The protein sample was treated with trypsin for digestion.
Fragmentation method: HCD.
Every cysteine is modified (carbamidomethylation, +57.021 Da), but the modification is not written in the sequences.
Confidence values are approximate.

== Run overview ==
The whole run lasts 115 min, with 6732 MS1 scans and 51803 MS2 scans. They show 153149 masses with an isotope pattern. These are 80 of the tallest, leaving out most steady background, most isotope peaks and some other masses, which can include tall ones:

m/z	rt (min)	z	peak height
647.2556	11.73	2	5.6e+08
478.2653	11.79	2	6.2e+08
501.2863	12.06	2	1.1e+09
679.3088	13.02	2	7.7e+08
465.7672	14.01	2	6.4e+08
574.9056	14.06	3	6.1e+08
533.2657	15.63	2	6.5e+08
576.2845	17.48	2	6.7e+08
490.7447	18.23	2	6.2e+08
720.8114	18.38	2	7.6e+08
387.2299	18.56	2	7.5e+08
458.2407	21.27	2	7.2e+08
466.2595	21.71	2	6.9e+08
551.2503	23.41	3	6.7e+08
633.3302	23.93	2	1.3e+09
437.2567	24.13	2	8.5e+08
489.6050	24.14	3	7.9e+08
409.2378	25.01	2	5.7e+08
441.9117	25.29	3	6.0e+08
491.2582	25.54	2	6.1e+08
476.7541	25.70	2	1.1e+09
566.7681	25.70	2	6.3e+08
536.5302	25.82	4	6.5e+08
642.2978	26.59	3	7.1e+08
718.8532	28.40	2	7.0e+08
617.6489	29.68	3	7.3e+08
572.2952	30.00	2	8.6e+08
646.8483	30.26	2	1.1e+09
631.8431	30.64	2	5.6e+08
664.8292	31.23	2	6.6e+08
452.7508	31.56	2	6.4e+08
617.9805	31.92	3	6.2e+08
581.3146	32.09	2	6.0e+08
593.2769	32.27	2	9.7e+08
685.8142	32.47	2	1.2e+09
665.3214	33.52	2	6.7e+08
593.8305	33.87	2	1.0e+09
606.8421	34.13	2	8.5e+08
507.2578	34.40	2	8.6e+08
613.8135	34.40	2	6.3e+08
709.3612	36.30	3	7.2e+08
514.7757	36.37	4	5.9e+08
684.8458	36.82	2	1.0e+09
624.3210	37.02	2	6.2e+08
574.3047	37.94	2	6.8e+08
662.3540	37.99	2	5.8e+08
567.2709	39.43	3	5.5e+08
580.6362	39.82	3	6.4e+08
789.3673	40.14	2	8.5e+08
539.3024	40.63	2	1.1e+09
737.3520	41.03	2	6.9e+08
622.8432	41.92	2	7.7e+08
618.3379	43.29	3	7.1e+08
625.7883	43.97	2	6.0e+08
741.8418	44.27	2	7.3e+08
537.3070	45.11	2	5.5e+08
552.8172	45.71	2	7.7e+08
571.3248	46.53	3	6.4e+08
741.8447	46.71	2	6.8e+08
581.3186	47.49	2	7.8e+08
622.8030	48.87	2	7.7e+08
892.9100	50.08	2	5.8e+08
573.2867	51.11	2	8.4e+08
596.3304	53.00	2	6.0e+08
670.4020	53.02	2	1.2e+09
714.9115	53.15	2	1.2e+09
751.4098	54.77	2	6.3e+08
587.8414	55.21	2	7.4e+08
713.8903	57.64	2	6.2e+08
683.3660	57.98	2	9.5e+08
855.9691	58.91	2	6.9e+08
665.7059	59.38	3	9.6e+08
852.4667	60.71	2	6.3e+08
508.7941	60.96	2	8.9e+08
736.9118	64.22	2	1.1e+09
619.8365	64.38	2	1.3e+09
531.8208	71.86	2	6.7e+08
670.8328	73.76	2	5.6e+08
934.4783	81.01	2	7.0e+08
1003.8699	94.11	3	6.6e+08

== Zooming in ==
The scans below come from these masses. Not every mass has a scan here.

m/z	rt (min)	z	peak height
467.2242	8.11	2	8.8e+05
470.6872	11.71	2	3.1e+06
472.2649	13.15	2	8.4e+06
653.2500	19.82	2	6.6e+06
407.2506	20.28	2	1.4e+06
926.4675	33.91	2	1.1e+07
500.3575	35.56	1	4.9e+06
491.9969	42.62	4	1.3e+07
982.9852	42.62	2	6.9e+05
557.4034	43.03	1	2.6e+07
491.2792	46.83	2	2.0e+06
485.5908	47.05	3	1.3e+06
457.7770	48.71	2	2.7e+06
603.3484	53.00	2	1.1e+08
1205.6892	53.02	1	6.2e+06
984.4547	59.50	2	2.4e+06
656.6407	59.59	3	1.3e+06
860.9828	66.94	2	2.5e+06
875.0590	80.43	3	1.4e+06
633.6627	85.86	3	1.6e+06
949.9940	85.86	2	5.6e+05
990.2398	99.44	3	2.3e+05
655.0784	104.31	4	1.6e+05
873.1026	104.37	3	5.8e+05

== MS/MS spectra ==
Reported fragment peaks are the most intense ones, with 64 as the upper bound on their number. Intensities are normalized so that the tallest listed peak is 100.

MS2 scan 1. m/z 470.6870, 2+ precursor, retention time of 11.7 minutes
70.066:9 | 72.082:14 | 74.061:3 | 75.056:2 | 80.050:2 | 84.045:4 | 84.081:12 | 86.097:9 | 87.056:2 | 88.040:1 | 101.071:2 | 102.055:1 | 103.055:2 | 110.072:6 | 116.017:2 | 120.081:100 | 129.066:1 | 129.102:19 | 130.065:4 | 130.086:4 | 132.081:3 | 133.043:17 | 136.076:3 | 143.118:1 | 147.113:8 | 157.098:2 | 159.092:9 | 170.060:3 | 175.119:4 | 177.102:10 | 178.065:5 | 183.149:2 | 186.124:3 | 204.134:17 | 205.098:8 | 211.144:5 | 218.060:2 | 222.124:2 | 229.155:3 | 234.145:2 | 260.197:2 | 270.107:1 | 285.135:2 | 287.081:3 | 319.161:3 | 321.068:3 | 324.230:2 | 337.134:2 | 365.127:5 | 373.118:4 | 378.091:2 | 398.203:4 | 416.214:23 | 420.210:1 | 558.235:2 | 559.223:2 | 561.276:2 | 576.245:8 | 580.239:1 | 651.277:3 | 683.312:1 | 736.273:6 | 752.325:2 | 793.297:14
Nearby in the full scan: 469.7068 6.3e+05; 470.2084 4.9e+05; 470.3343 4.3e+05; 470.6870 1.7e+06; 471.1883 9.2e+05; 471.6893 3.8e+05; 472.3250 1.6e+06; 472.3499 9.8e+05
Identified fragments:
| m/z | ion |
|---|---|
| 147.113 | y1 +K |
| 204.134 | y2 +G |
| 319.161 | y3 +D |
| 416.214 | y4 +P |
| 576.245 | y5 +C |
| 736.273 | y6 +C |
| 793.297 | y7 +G |
| 205.098 | b2 +FG |
| 365.127 | b3 +C |
| 129.102 | y1-H2O |
| 130.086 | y1-NH3 |
| 186.124 | y2-H2O |
| 398.203 | y4-H2O |
| 558.235 | y5-H2O |
| 559.223 | y5-NH3 |
| 177.102 | a2 |
| 337.134 | a3 |
| 218.060 | internal GC |
| 270.107 | internal PDG |
| 321.068 | internal CC |
| 373.118 | internal CPD |
| 378.091 | internal GCC |
| 70.066 | immonium P |
| 84.081 | immonium K-NH3 |
| 88.040 | immonium D |
| 120.081 | immonium F |
| 133.043 | immonium C(cam) |
Rank 1: FGCCPDGK
P(correct): 0.99

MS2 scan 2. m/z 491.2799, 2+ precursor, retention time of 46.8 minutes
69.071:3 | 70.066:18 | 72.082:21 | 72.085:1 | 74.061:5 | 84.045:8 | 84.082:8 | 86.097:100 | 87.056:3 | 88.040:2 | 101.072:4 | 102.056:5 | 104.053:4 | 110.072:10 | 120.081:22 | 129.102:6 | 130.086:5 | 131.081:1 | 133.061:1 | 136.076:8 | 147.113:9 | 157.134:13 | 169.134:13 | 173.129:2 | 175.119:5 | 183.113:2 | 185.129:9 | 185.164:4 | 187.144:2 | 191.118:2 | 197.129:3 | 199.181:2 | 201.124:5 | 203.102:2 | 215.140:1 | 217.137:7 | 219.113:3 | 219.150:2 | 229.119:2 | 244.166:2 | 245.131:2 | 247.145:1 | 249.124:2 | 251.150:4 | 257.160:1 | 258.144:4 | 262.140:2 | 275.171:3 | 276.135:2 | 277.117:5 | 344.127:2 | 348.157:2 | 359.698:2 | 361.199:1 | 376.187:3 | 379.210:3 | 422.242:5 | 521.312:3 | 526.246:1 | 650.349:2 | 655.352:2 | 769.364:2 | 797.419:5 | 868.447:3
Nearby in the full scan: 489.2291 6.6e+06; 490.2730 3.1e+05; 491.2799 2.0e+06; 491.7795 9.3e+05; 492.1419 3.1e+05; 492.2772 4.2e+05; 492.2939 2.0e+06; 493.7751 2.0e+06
Identified fragments:
| m/z | ion |
|---|---|
| 147.113 | y1 +K |
| 275.171 | y2 +Q |
| 422.242 | y3 +F |
| 521.312 | y4 +V |
| 650.349 | y5 +E |
| 797.419 | y6 +F |
| 868.447 | y7 +A |
| 185.129 | b2 +IA |
| 129.102 | y1-H2O |
| 130.086 | y1-NH3 |
| 257.160 | y2-H2O |
| 258.144 | y2-NH3 |
| 157.134 | a2 |
| 191.118 | internal AF-CO |
| 201.124 | internal EV-CO |
| 219.113 | internal AF |
| 219.150 | internal VF-CO |
| 229.119 | internal EV |
| 247.145 | internal VF |
| 249.124 | internal FE-CO |
| 276.135 | internal FQ |
| 277.117 | internal FE |
| 348.157 | internal AFE |
| 376.187 | internal FEV |
| 72.082 | immonium V |
| 84.045 | immonium E-H2O |
| 84.082 | immonium K-NH3 |
| 86.097 | immonium L/I |
| 101.072 | immonium Q |
| 102.056 | immonium E |
| 120.081 | immonium F |
Rank 1: IAFEVFQK
P(correct): 0.90

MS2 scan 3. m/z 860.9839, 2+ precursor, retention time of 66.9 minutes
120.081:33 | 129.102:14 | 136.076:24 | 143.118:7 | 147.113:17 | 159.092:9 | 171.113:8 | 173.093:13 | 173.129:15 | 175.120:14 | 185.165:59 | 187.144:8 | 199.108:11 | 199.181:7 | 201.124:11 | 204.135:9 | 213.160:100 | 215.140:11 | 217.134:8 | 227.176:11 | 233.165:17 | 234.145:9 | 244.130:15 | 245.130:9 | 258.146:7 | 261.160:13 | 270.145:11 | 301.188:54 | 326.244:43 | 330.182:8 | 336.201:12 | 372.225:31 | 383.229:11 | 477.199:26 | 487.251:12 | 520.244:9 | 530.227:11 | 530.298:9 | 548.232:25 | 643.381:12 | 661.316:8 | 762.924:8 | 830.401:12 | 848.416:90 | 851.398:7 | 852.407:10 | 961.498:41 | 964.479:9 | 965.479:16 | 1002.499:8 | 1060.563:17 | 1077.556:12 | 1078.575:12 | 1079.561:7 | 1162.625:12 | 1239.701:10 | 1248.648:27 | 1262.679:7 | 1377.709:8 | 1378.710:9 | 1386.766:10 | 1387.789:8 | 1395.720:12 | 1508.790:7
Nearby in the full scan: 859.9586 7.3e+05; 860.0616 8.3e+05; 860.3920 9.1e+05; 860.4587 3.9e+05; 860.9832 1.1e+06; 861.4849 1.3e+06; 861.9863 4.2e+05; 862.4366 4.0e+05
Identified fragments:
| m/z | ion |
|---|---|
| 147.113 | y1 +K |
| 204.135 | y2 +G |
| 301.188 | y3 +P |
| 372.225 | y4 +A |
| 487.251 | y5 +D |
| 848.416 | y8 +PTY |
| 961.498 | y9 +L |
| 1060.563 | y10 +V |
| 1248.648 | y12 +ST |
| 1395.720 | y13 +F |
| 1508.790 | y14 +L |
| 213.160 | b2 +VI |
| 326.244 | b3 +L |
| 129.102 | y1-H2O |
| 830.401 | y8-H2O |
| 1377.709 | y13-H2O |
| 643.381 | b6-H2O |
| 185.165 | a2 |
| 171.113 | internal PT-CO |
| 173.129 | internal TV-CO |
| 199.108 | internal PT |
| 199.181 | internal IL-CO |
| 201.124 | internal TV |
| 227.176 | internal IL |
| 233.165 | internal LF-CO |
| 261.160 | internal LF |
| 477.199 | internal PTYD |
| 548.232 | internal PTYDA |
| 120.081 | immonium F |
| 136.076 | immonium Y |
| 1378.710 | y13-H2O M+1 |
Rank 1: VILFSTVLPTYDAPGK
P(correct): 0.99

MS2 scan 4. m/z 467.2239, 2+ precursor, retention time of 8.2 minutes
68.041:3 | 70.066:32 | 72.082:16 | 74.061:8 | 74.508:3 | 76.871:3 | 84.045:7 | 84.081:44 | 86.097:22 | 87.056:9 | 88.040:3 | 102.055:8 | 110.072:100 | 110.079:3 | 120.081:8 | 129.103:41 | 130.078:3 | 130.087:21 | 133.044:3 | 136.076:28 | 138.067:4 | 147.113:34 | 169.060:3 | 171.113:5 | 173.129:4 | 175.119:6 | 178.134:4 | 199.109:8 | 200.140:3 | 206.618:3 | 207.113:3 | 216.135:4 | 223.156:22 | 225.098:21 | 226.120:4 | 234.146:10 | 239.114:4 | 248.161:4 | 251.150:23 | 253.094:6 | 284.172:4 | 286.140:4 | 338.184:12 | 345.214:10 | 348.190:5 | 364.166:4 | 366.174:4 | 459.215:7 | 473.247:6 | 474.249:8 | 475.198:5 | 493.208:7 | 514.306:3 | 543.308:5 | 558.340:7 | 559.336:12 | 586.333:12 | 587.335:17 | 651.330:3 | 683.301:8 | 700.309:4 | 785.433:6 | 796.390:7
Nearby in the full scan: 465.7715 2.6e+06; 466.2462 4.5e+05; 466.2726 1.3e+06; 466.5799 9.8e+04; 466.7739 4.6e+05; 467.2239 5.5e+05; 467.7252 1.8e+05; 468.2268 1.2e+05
Identified fragments:
| m/z | ion |
|---|---|
| 147.113 | y1 +K |
| 234.146 | y2 +S |
| 348.190 | y3 +N |
| 683.301 | y6 +DGY |
| 796.390 | y7 +L |
| 251.150 | b2 +HL |
| 366.174 | b3 +D |
| 700.309 | b6 +GYN |
| 129.103 | y1-H2O |
| 130.087 | y1-NH3 |
| 216.135 | y2-H2O |
| 223.156 | a2 |
| 338.184 | a3 |
| 286.140 | internal LDG |
| 84.081 | immonium K-NH3 |
| 86.097 | immonium L/I |
| 87.056 | immonium N |
| 88.040 | immonium D |
| 110.072 | immonium H |
| 136.076 | immonium Y |
Rank 1: HLDGYNSK
P(correct): 0.99

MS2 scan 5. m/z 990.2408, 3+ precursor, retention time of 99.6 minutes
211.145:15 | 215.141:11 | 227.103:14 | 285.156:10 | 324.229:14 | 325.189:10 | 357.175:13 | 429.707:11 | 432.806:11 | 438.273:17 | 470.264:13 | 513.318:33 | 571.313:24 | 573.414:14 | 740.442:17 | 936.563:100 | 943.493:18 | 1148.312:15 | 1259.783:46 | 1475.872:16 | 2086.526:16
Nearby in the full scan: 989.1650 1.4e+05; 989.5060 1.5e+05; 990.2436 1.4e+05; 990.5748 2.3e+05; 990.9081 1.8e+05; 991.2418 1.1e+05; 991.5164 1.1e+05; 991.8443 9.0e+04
Identified fragments:
| m/z | ion |
|---|---|
| 513.318 | y5 |
| 740.442 | y7 +QV |
| 936.563 | y9 +PV |
| 1259.783 | y12 +PLL |
| 1475.872 | y14 +SE |
| 215.141 | b2 +TL |
| 571.313 | b5 +DQI |
| 943.493 | b8 +IMQ |
| 211.145 | internal PL |
| 227.103 | internal EP |
| 324.229 | internal PLI |
| 325.189 | internal PVQ |
| 438.273 | internal PLIN |
| 470.264 | internal LDQI |
Rank 1: TLDQIIMQPLINISEPLLPVQVPLAGR
P(correct): 0.90

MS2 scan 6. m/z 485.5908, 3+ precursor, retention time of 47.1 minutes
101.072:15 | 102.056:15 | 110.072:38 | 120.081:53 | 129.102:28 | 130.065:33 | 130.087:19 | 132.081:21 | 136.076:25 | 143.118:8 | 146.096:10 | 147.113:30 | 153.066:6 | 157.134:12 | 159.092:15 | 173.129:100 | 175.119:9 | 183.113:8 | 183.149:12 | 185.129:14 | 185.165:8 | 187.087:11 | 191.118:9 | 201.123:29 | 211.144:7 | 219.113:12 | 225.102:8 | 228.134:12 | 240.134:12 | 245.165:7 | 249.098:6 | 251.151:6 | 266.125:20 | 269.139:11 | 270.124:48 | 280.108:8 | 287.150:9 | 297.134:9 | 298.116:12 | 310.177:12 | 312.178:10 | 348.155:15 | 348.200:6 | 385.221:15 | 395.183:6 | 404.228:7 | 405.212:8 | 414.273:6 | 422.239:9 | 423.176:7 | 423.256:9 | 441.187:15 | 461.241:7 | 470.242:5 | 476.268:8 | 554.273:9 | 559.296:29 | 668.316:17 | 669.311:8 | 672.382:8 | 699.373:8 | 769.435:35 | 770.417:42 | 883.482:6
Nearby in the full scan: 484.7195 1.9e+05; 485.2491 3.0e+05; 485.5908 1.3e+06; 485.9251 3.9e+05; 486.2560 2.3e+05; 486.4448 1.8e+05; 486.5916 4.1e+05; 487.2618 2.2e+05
Identified fragments:
| m/z | ion |
|---|---|
| 147.113 | y1 +K |
| 422.239 | y3 +QF |
| 559.296 | y4 +H |
| 672.382 | y5 +L |
| 769.435 | y6 +P |
| 385.221 | y6^2+ |
| 883.482 | y7 +N |
| 129.102 | y1-H2O |
| 130.087 | y1-NH3 |
| 404.228 | y3-H2O |
| 405.212 | y3-NH3 |
| 297.134 | b2-H2O |
| 298.116 | b2-NH3 |
| 441.187 | b4-H2O |
| 554.273 | b5-H2O |
| 668.316 | b6-H2O |
| 101.072 | a1 |
| 287.150 | a2 |
| 348.200 | internal PLH |
| 110.072 | immonium H |
| 120.081 | immonium F |
| 159.092 | immonium W |
Rank 1: QWGSLNPLHQFK
P(correct): 0.99

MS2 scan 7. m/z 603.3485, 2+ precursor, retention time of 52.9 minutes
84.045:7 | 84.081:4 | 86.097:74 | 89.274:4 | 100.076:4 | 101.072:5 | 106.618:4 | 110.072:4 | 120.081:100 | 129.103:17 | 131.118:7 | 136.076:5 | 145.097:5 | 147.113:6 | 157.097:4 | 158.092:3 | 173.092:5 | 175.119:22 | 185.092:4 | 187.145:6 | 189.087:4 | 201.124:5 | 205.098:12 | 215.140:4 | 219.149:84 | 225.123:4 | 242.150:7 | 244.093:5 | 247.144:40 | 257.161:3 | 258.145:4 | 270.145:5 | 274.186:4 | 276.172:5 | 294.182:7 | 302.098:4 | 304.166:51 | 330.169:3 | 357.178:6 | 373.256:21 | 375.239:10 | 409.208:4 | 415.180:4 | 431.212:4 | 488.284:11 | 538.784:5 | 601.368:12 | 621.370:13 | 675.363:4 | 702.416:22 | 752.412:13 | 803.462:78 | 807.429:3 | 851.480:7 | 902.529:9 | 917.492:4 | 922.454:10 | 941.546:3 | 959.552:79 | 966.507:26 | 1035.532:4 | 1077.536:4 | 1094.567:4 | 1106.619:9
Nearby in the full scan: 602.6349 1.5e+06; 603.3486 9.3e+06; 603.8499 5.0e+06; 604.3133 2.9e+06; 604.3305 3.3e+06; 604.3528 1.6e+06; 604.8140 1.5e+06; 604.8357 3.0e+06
Identified fragments:
| m/z | ion |
|---|---|
| 175.119 | y1 +R |
| 274.186 | y2 +V |
| 373.256 | y3 +V |
| 488.284 | y4 +D |
| 601.368 | y5 +L |
| 702.416 | y6 +T |
| 803.462 | y7 +T |
| 902.529 | y8 +V |
| 959.552 | y9 +G |
| 1106.619 | y10 +F |
| 247.144 | b2 +VF |
| 304.166 | b3 +G |
| 158.092 | y1-NH3 |
| 257.161 | y2-NH3 |
| 941.546 | y9-H2O |
| 219.149 | a2 |
| 276.172 | a3 |
| 129.103 | internal GV-CO |
| 157.097 | internal GV |
| 187.145 | internal TL-CO |
| 201.124 | internal VT |
| 205.098 | internal FG |
| 215.140 | internal TL |
| 258.145 | internal GVT |
| 431.212 | internal TTLD |
| 86.097 | immonium L/I |
| 120.081 | immonium F |
Rank 1: VFGVTTLDVVR
P(correct): 0.99

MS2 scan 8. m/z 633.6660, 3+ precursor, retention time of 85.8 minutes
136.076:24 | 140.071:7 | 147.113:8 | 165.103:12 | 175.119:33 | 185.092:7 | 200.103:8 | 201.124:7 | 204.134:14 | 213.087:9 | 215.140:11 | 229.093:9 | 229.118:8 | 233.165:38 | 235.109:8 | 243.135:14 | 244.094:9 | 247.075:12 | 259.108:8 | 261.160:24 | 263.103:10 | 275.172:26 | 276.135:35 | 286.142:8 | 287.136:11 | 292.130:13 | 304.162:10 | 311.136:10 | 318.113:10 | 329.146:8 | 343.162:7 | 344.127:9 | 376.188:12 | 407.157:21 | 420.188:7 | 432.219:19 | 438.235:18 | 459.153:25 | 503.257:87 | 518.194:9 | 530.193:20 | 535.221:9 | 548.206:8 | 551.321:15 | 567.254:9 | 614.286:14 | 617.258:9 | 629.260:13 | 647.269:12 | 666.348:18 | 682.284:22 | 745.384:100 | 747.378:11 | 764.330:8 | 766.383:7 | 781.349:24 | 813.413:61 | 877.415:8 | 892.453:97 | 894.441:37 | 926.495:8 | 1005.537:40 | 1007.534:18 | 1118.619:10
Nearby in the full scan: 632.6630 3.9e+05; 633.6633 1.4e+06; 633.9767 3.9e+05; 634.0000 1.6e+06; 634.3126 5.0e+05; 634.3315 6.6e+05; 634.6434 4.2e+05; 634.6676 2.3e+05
Identified fragments:
| m/z | ion |
|---|---|
| 175.119 | y1 +R |
| 304.162 | y2 +E |
| 432.219 | y3 +Q |
| 503.257 | y4 +A |
| 745.384 | y6 +LE |
| 892.453 | y7 +F |
| 1005.537 | y8 +L |
| 1118.619 | y9 +L |
| 276.135 | b2 +FQ |
| 567.254 | b4 +YQ |
| 682.284 | b5 +D |
| 781.349 | b6 +V |
| 894.441 | b7 +L |
| 287.136 | y2-NH3 |
| 614.286 | y5-H2O |
| 259.108 | b2-NH3 |
| 764.330 | b6-NH3 |
| 877.415 | b7-NH3 |
| 200.103 | internal AQ |
| 215.140 | internal LE-CO |
| 233.165 | internal LF-CO |
| 243.135 | internal LE |
| 244.094 | internal QD |
| 261.160 | internal LF |
| 292.130 | internal QY |
| 311.136 | internal EAQ-H2O |
| 329.146 | internal EAQ |
| 343.162 | internal QDV |
| 407.157 | internal YQD |
| 420.188 | internal QYQ |
| 136.076 | immonium Y |
Rank 1: FQYQDVLLFLEAQER
P(correct): 0.90

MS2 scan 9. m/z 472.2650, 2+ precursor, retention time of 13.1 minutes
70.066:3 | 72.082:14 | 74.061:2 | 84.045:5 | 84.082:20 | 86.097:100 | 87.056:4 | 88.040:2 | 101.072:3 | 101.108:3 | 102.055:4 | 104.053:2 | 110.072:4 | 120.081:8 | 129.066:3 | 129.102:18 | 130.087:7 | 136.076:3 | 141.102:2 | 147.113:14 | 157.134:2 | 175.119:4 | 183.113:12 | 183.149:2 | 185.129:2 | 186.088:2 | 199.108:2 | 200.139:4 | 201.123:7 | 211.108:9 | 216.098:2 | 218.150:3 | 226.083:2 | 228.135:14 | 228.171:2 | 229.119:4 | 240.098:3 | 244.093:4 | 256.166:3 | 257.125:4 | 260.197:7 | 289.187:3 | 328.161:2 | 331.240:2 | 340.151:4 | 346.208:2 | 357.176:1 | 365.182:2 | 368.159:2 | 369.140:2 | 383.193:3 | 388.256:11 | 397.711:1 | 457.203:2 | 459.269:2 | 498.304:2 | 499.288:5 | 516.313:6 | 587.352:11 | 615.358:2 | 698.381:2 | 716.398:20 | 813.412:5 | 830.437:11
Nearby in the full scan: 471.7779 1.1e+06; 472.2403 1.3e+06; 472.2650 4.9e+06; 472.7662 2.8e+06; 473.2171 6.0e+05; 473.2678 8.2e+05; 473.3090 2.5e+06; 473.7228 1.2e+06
Identified fragments:
| m/z | ion |
|---|---|
| 147.113 | y1 +K |
| 260.197 | y2 +L |
| 388.256 | y4 +GA |
| 516.313 | y5 +Q |
| 587.352 | y6 +A |
| 716.398 | y7 +E |
| 830.437 | y8 +N |
| 228.135 | b2 +LN |
| 357.176 | b3 +E |
| 129.102 | y1-H2O |
| 130.087 | y1-NH3 |
| 499.288 | y5-NH3 |
| 698.381 | y7-H2O |
| 813.412 | y8-NH3 |
| 211.108 | b2-NH3 |
| 340.151 | b3-NH3 |
| 200.139 | a2 |
| 129.066 | internal GA |
| 157.134 | internal AL-CO |
| 185.129 | internal AL |
| 186.088 | internal QG |
| 216.098 | internal NE-CO |
| 226.083 | internal NE-H2O |
| 244.093 | internal NE |
| 257.125 | internal AQG |
| 328.161 | internal AQGA |
| 84.045 | immonium E-H2O |
| 84.082 | immonium K-NH3 |
| 86.097 | immonium L/I |
| 87.056 | immonium N |
| 101.072 | immonium Q |
| 101.108 | immonium K |
| 102.055 | immonium E |
Rank 1: LNEAQGALK
P(correct): 0.99

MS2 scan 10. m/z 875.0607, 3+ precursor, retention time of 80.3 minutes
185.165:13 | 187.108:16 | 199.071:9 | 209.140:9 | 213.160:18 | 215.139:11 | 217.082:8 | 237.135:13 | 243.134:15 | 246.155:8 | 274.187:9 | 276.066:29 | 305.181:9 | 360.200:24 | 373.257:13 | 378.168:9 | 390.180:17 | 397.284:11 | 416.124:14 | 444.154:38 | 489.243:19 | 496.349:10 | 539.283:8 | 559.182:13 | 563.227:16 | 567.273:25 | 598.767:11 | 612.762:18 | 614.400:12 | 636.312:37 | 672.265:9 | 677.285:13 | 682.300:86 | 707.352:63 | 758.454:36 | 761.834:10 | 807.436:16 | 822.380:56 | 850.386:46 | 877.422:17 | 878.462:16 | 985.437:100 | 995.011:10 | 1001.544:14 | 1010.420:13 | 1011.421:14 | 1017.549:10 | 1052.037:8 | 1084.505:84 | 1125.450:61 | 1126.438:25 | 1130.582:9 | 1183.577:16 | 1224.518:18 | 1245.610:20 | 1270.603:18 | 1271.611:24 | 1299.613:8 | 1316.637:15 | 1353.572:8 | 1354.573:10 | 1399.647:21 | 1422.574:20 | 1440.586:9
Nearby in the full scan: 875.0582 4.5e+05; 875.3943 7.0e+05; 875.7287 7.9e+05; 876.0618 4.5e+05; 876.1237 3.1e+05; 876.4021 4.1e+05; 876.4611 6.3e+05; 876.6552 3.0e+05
Identified fragments:
| m/z | ion |
|---|---|
| 246.155 | y2 +AR |
| 360.200 | y3 +N |
| 489.243 | y4 +E |
| 636.312 | y5 +F |
| 707.352 | y6 +A |
| 822.380 | y7 +D |
| 985.437 | y8 +Y |
| 1084.505 | y9 +V |
| 1183.577 | y10 +V |
| 1270.603 | y11 +S |
| 1399.647 | y12 +E |
| 237.135 | b2 +HV |
| 567.273 | b5 +GCI |
| 682.300 | b6 +D |
| 390.180 | b7^2+ +P |
| 850.386 | b8 +A |
| 1010.420 | b9 +C |
| 1125.450 | b10 +D |
| 563.227 | b10^2+ |
| 1224.518 | b11 +V |
| 612.762 | b11^2+ |
| 1353.572 | b12 +E |
| 677.285 | b12^2+ |
| 1440.586 | b13 +S |
| 1422.574 | b13-H2O |
| 209.140 | a2 |
| 187.108 | internal SV |
| 199.071 | internal ES-H2O |
| 217.082 | internal ES |
| 276.066 | internal CD |
| 378.168 | internal VYD |
| 444.154 | internal DPAC |
| 672.265 | internal PACDVE |
| 1011.421 | b9 M+1 |
| 1271.611 | y11 M+1 |
| 1354.573 | b12 M+1 |
Rank 1: HVGCIDPACDVESVVYDAFENAR
P(correct): 0.99

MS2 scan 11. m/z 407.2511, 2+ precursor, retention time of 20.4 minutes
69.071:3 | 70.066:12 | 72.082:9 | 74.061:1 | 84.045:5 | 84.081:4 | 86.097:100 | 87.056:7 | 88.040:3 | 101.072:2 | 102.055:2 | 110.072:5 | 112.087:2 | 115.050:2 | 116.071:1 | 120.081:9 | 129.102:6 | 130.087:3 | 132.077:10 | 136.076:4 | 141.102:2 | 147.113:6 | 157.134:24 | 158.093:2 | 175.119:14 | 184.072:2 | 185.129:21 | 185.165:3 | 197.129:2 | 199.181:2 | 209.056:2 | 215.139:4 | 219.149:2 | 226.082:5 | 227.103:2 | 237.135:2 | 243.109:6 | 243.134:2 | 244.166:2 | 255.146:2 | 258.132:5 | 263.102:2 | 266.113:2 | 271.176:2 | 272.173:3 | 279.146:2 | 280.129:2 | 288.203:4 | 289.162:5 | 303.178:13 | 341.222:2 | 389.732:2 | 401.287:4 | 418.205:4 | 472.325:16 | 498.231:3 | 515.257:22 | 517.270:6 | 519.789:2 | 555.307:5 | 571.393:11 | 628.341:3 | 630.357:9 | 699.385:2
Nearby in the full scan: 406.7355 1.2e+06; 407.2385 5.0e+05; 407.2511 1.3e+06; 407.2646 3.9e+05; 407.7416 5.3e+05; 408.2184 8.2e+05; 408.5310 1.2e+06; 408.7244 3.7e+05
Identified fragments:
| m/z | ion |
|---|---|
| 175.119 | y1 +R |
| 288.203 | y2 +I |
| 401.287 | y3 +L |
| 472.325 | y4 +A |
| 571.393 | y5 +V |
| 243.109 | b2 +NQ |
| 158.093 | y1-NH3 |
| 271.176 | y2-NH3 |
| 226.082 | b2-NH3 |
| 87.056 | a1 |
| 157.134 | internal AL-CO |
| 185.129 | internal AL |
| 72.082 | immonium V |
| 84.045 | immonium Q-NH3 |
| 86.097 | immonium L/I |
| 101.072 | immonium Q |
| 112.087 | immonium R-NH3 |
Rank 1: NQVALIR
P(correct): 0.50
Also possible: NQVAILR (0.50)

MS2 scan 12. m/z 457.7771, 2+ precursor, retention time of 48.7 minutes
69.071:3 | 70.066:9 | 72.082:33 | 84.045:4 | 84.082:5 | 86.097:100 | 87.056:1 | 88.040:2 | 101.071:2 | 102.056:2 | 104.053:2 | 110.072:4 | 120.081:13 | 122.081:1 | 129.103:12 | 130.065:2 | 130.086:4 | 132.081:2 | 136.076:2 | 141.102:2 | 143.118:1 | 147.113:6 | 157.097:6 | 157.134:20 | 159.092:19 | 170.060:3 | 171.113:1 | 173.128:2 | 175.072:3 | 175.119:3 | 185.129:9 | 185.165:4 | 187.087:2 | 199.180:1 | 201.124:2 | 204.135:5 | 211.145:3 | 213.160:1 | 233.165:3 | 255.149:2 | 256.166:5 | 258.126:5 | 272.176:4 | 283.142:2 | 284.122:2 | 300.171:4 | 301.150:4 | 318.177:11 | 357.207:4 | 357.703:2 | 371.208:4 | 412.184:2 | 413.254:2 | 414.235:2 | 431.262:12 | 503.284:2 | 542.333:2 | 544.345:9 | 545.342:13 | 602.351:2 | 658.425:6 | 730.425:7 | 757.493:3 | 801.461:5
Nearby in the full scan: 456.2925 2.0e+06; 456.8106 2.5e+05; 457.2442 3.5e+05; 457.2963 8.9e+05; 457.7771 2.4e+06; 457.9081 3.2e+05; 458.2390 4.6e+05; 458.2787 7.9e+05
Identified fragments:
| m/z | ion |
|---|---|
| 147.113 | y1 +K |
| 204.135 | y2 +G |
| 318.177 | y3 +N |
| 431.262 | y4 +L |
| 544.345 | y5 +L |
| 730.425 | y6 +W |
| 801.461 | y7 +A |
| 185.129 | b2 +IA |
| 371.208 | b3 +W |
| 129.103 | y1-H2O |
| 130.086 | y1-NH3 |
| 301.150 | y3-NH3 |
| 413.254 | y4-H2O |
| 414.235 | y4-NH3 |
| 357.207 | y6-NH3^2+ |
| 157.134 | a2 |
| 258.126 | internal AW |
| 272.176 | internal WL-CO |
| 300.171 | internal WL |
| 84.082 | immonium K-NH3 |
| 86.097 | immonium L/I |
| 87.056 | immonium N |
| 159.092 | immonium W |
Rank 1: IAWLLNGK
P(correct): 0.99

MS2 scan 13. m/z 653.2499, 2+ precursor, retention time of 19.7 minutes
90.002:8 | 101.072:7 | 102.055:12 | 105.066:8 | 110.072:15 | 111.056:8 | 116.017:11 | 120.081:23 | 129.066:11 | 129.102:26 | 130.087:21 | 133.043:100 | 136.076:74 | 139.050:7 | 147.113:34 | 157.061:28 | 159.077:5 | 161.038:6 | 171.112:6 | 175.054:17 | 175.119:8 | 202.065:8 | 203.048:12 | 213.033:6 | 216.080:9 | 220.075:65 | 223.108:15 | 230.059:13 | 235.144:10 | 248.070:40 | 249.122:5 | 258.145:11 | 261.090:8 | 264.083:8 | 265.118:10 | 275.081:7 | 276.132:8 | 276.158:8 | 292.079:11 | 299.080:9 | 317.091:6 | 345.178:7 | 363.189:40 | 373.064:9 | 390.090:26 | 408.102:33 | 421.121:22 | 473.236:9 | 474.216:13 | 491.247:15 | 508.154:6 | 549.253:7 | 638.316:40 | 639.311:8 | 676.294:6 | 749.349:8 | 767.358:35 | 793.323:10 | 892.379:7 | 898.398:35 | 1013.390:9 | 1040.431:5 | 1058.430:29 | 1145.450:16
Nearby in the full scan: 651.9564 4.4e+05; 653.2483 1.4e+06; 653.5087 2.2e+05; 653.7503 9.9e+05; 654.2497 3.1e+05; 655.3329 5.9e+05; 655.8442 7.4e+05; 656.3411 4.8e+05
Identified fragments:
| m/z | ion |
|---|---|
| 147.113 | y1 +K |
| 276.158 | y2 +E |
| 363.189 | y3 +S |
| 491.247 | y4 +Q |
| 638.316 | y5 +F |
| 767.358 | y6 +E |
| 898.398 | y7 +M |
| 1058.430 | y8 +C |
| 248.070 | b2 +CS |
| 408.102 | b3 +C |
| 129.102 | y1-H2O |
| 130.087 | y1-NH3 |
| 258.145 | y2-H2O |
| 345.178 | y3-H2O |
| 473.236 | y4-H2O |
| 474.216 | y4-NH3 |
| 749.349 | y6-H2O |
| 230.059 | b2-H2O |
| 390.090 | b3-H2O |
| 133.043 | a1 |
| 220.075 | a2 |
| 261.090 | internal ME |
| 264.083 | internal CM-CO |
| 276.132 | internal FQ |
| 292.079 | internal CM |
| 421.121 | internal CME |
| 508.154 | internal SCME |
| 101.072 | immonium Q |
| 102.055 | immonium E |
| 120.081 | immonium F |
Rank 1: CSCMEFQSEK
P(correct): 0.99

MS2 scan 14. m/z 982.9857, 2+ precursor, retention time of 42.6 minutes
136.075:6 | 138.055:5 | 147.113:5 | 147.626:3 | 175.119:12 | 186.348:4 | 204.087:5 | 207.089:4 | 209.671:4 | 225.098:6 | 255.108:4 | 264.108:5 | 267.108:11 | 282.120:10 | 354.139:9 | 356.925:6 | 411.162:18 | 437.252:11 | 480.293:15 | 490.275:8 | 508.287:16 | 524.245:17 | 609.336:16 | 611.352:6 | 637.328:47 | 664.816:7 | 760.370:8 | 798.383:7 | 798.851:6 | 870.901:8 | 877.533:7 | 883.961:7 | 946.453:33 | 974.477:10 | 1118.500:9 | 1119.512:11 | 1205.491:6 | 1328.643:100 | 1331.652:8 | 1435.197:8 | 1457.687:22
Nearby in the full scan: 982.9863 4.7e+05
Identified fragments:
| m/z | ion |
|---|---|
| 175.119 | y1 +R |
| 437.252 | y3 +YV |
| 760.370 | y6 +GHE |
| 946.453 | y7 +W |
| 1118.500 | y9 +GD |
| 1328.643 | y11 +PI |
| 664.816 | y11^2+ |
| 1457.687 | y12 +E |
| 508.287 | b5 |
| 637.328 | b6 +E |
| 490.275 | b5-H2O |
| 480.293 | a5 |
| 609.336 | a6 |
| 974.477 | p-NH3^2+ |
| 207.089 | internal SH-H2O |
| 225.098 | internal SH |
| 264.108 | internal GSH-H2O |
| 267.108 | internal HE |
| 282.120 | internal GSH |
| 354.139 | internal SHE |
| 411.162 | internal GSHE |
| 136.075 | immonium Y |
| 1119.512 | y9 M+1 |
Rank 1: ILGSHEPIGDWGHEYVR
P(correct): 0.90

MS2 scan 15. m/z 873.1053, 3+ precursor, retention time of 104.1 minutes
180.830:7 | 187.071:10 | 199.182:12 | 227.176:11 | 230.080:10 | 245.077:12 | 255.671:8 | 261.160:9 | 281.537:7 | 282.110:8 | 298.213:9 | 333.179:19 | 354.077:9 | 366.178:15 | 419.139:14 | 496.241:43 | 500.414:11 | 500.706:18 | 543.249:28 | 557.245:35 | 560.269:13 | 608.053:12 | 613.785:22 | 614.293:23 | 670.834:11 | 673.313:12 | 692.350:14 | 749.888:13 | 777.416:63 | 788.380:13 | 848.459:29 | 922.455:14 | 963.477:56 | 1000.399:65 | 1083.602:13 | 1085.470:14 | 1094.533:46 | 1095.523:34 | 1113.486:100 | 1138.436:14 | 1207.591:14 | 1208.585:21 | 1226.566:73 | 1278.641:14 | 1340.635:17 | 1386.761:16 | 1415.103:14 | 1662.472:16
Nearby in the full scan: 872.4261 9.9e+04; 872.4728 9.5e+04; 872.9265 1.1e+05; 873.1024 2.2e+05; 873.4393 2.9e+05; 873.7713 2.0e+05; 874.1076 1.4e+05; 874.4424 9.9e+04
Identified fragments:
| m/z | ion |
|---|---|
| 333.179 | y3 +DAK |
| 496.241 | y4 +Y |
| 777.416 | y7 +PAI |
| 848.459 | y8 +A |
| 963.477 | y9 +D |
| 1094.533 | y10 +M |
| 1207.591 | y11 +L |
| 1278.641 | y12 +A |
| 187.071 | b2 +GE |
| 1000.399 | b9 |
| 500.706 | b9^2+ |
| 1113.486 | b10 +L |
| 557.245 | b10^2+ |
| 1226.566 | b11 +I |
| 613.785 | b11^2+ |
| 199.182 | internal LI-CO |
| 227.176 | internal LI |
| 245.077 | internal ED |
| 298.213 | internal ILA |
| 560.269 | internal PAIYD |
| 614.293 | b11^2+ M+1 |
| 1208.585 | y11 M+1 |
Rank 1: GELHGDFEDLILALMDAPAIYDAK
P(correct): 0.99

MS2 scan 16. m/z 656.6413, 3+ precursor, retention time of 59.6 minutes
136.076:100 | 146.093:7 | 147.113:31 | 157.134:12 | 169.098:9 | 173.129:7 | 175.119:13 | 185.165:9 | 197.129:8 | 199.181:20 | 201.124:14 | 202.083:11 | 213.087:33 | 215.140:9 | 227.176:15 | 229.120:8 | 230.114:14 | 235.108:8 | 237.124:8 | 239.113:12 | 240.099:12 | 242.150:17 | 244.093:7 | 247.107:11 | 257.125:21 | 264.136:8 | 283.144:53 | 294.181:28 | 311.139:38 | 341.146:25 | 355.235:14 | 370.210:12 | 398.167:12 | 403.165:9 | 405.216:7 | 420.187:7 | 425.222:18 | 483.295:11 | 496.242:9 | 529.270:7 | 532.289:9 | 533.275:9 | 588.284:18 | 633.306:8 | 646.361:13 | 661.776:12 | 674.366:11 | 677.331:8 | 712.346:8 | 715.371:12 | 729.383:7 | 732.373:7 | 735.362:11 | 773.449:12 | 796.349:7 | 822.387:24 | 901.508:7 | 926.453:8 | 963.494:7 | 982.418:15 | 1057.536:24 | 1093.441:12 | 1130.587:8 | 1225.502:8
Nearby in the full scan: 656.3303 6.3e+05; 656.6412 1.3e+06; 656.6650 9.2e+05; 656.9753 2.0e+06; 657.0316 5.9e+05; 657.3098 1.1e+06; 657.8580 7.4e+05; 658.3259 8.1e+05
Identified fragments:
| m/z | ion |
|---|---|
| 147.113 | y1 +K |
| 294.181 | y2 +F |
| 425.222 | y3 +M |
| 588.284 | y4 +Y |
| 735.362 | y5 +F |
| 822.387 | y6 +S |
| 982.418 | y7 +C |
| 1225.502 | y9 +DQ |
| 661.776 | y10^2+ +P |
| 227.176 | b2 +IL |
| 355.235 | b3 +Q |
| 483.295 | b4 +Q |
| 646.361 | b5 +Y |
| 1093.441 | y8-NH3 |
| 199.181 | a2 |
| 341.146 | internal PDQ |
| 370.210 | internal LQQ |
| 420.187 | internal QQY |
| 533.275 | internal LQQY |
| 136.076 | immonium Y |
Rank 1: ILQQYPDQCSFYMFK
P(correct): 0.99

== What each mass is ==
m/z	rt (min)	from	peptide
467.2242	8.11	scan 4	HLDGYNSK
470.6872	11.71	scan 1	FGCCPDGK
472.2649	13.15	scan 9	LNEAQGALK
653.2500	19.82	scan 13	CSCMEFQSEK
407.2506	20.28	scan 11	NQVALIR (I or L uncertain)
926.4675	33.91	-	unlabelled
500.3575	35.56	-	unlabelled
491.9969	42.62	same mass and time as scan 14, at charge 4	ILGSHEPIGDWGHEYVR
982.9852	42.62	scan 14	ILGSHEPIGDWGHEYVR
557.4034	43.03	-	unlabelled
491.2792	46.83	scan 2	IAFEVFQK
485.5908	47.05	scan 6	QWGSLNPLHQFK
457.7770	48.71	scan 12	IAWLLNGK
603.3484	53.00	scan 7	VFGVTTLDVVR
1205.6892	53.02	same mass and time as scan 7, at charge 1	VFGVTTLDVVR
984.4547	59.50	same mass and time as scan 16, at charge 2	ILQQYPDQCSFYMFK
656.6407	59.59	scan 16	ILQQYPDQCSFYMFK
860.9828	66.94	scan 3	VILFSTVLPTYDAPGK
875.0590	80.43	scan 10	HVGCIDPACDVESVVYDAFENAR
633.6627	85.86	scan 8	FQYQDVLLFLEAQER
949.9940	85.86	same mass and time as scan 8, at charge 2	FQYQDVLLFLEAQER
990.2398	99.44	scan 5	TLDQIIMQPLINISEPLLPVQVPLAGR
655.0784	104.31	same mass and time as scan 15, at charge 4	GELHGDFEDLILALMDAPAIYDAK
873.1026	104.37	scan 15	GELHGDFEDLILALMDAPAIYDAK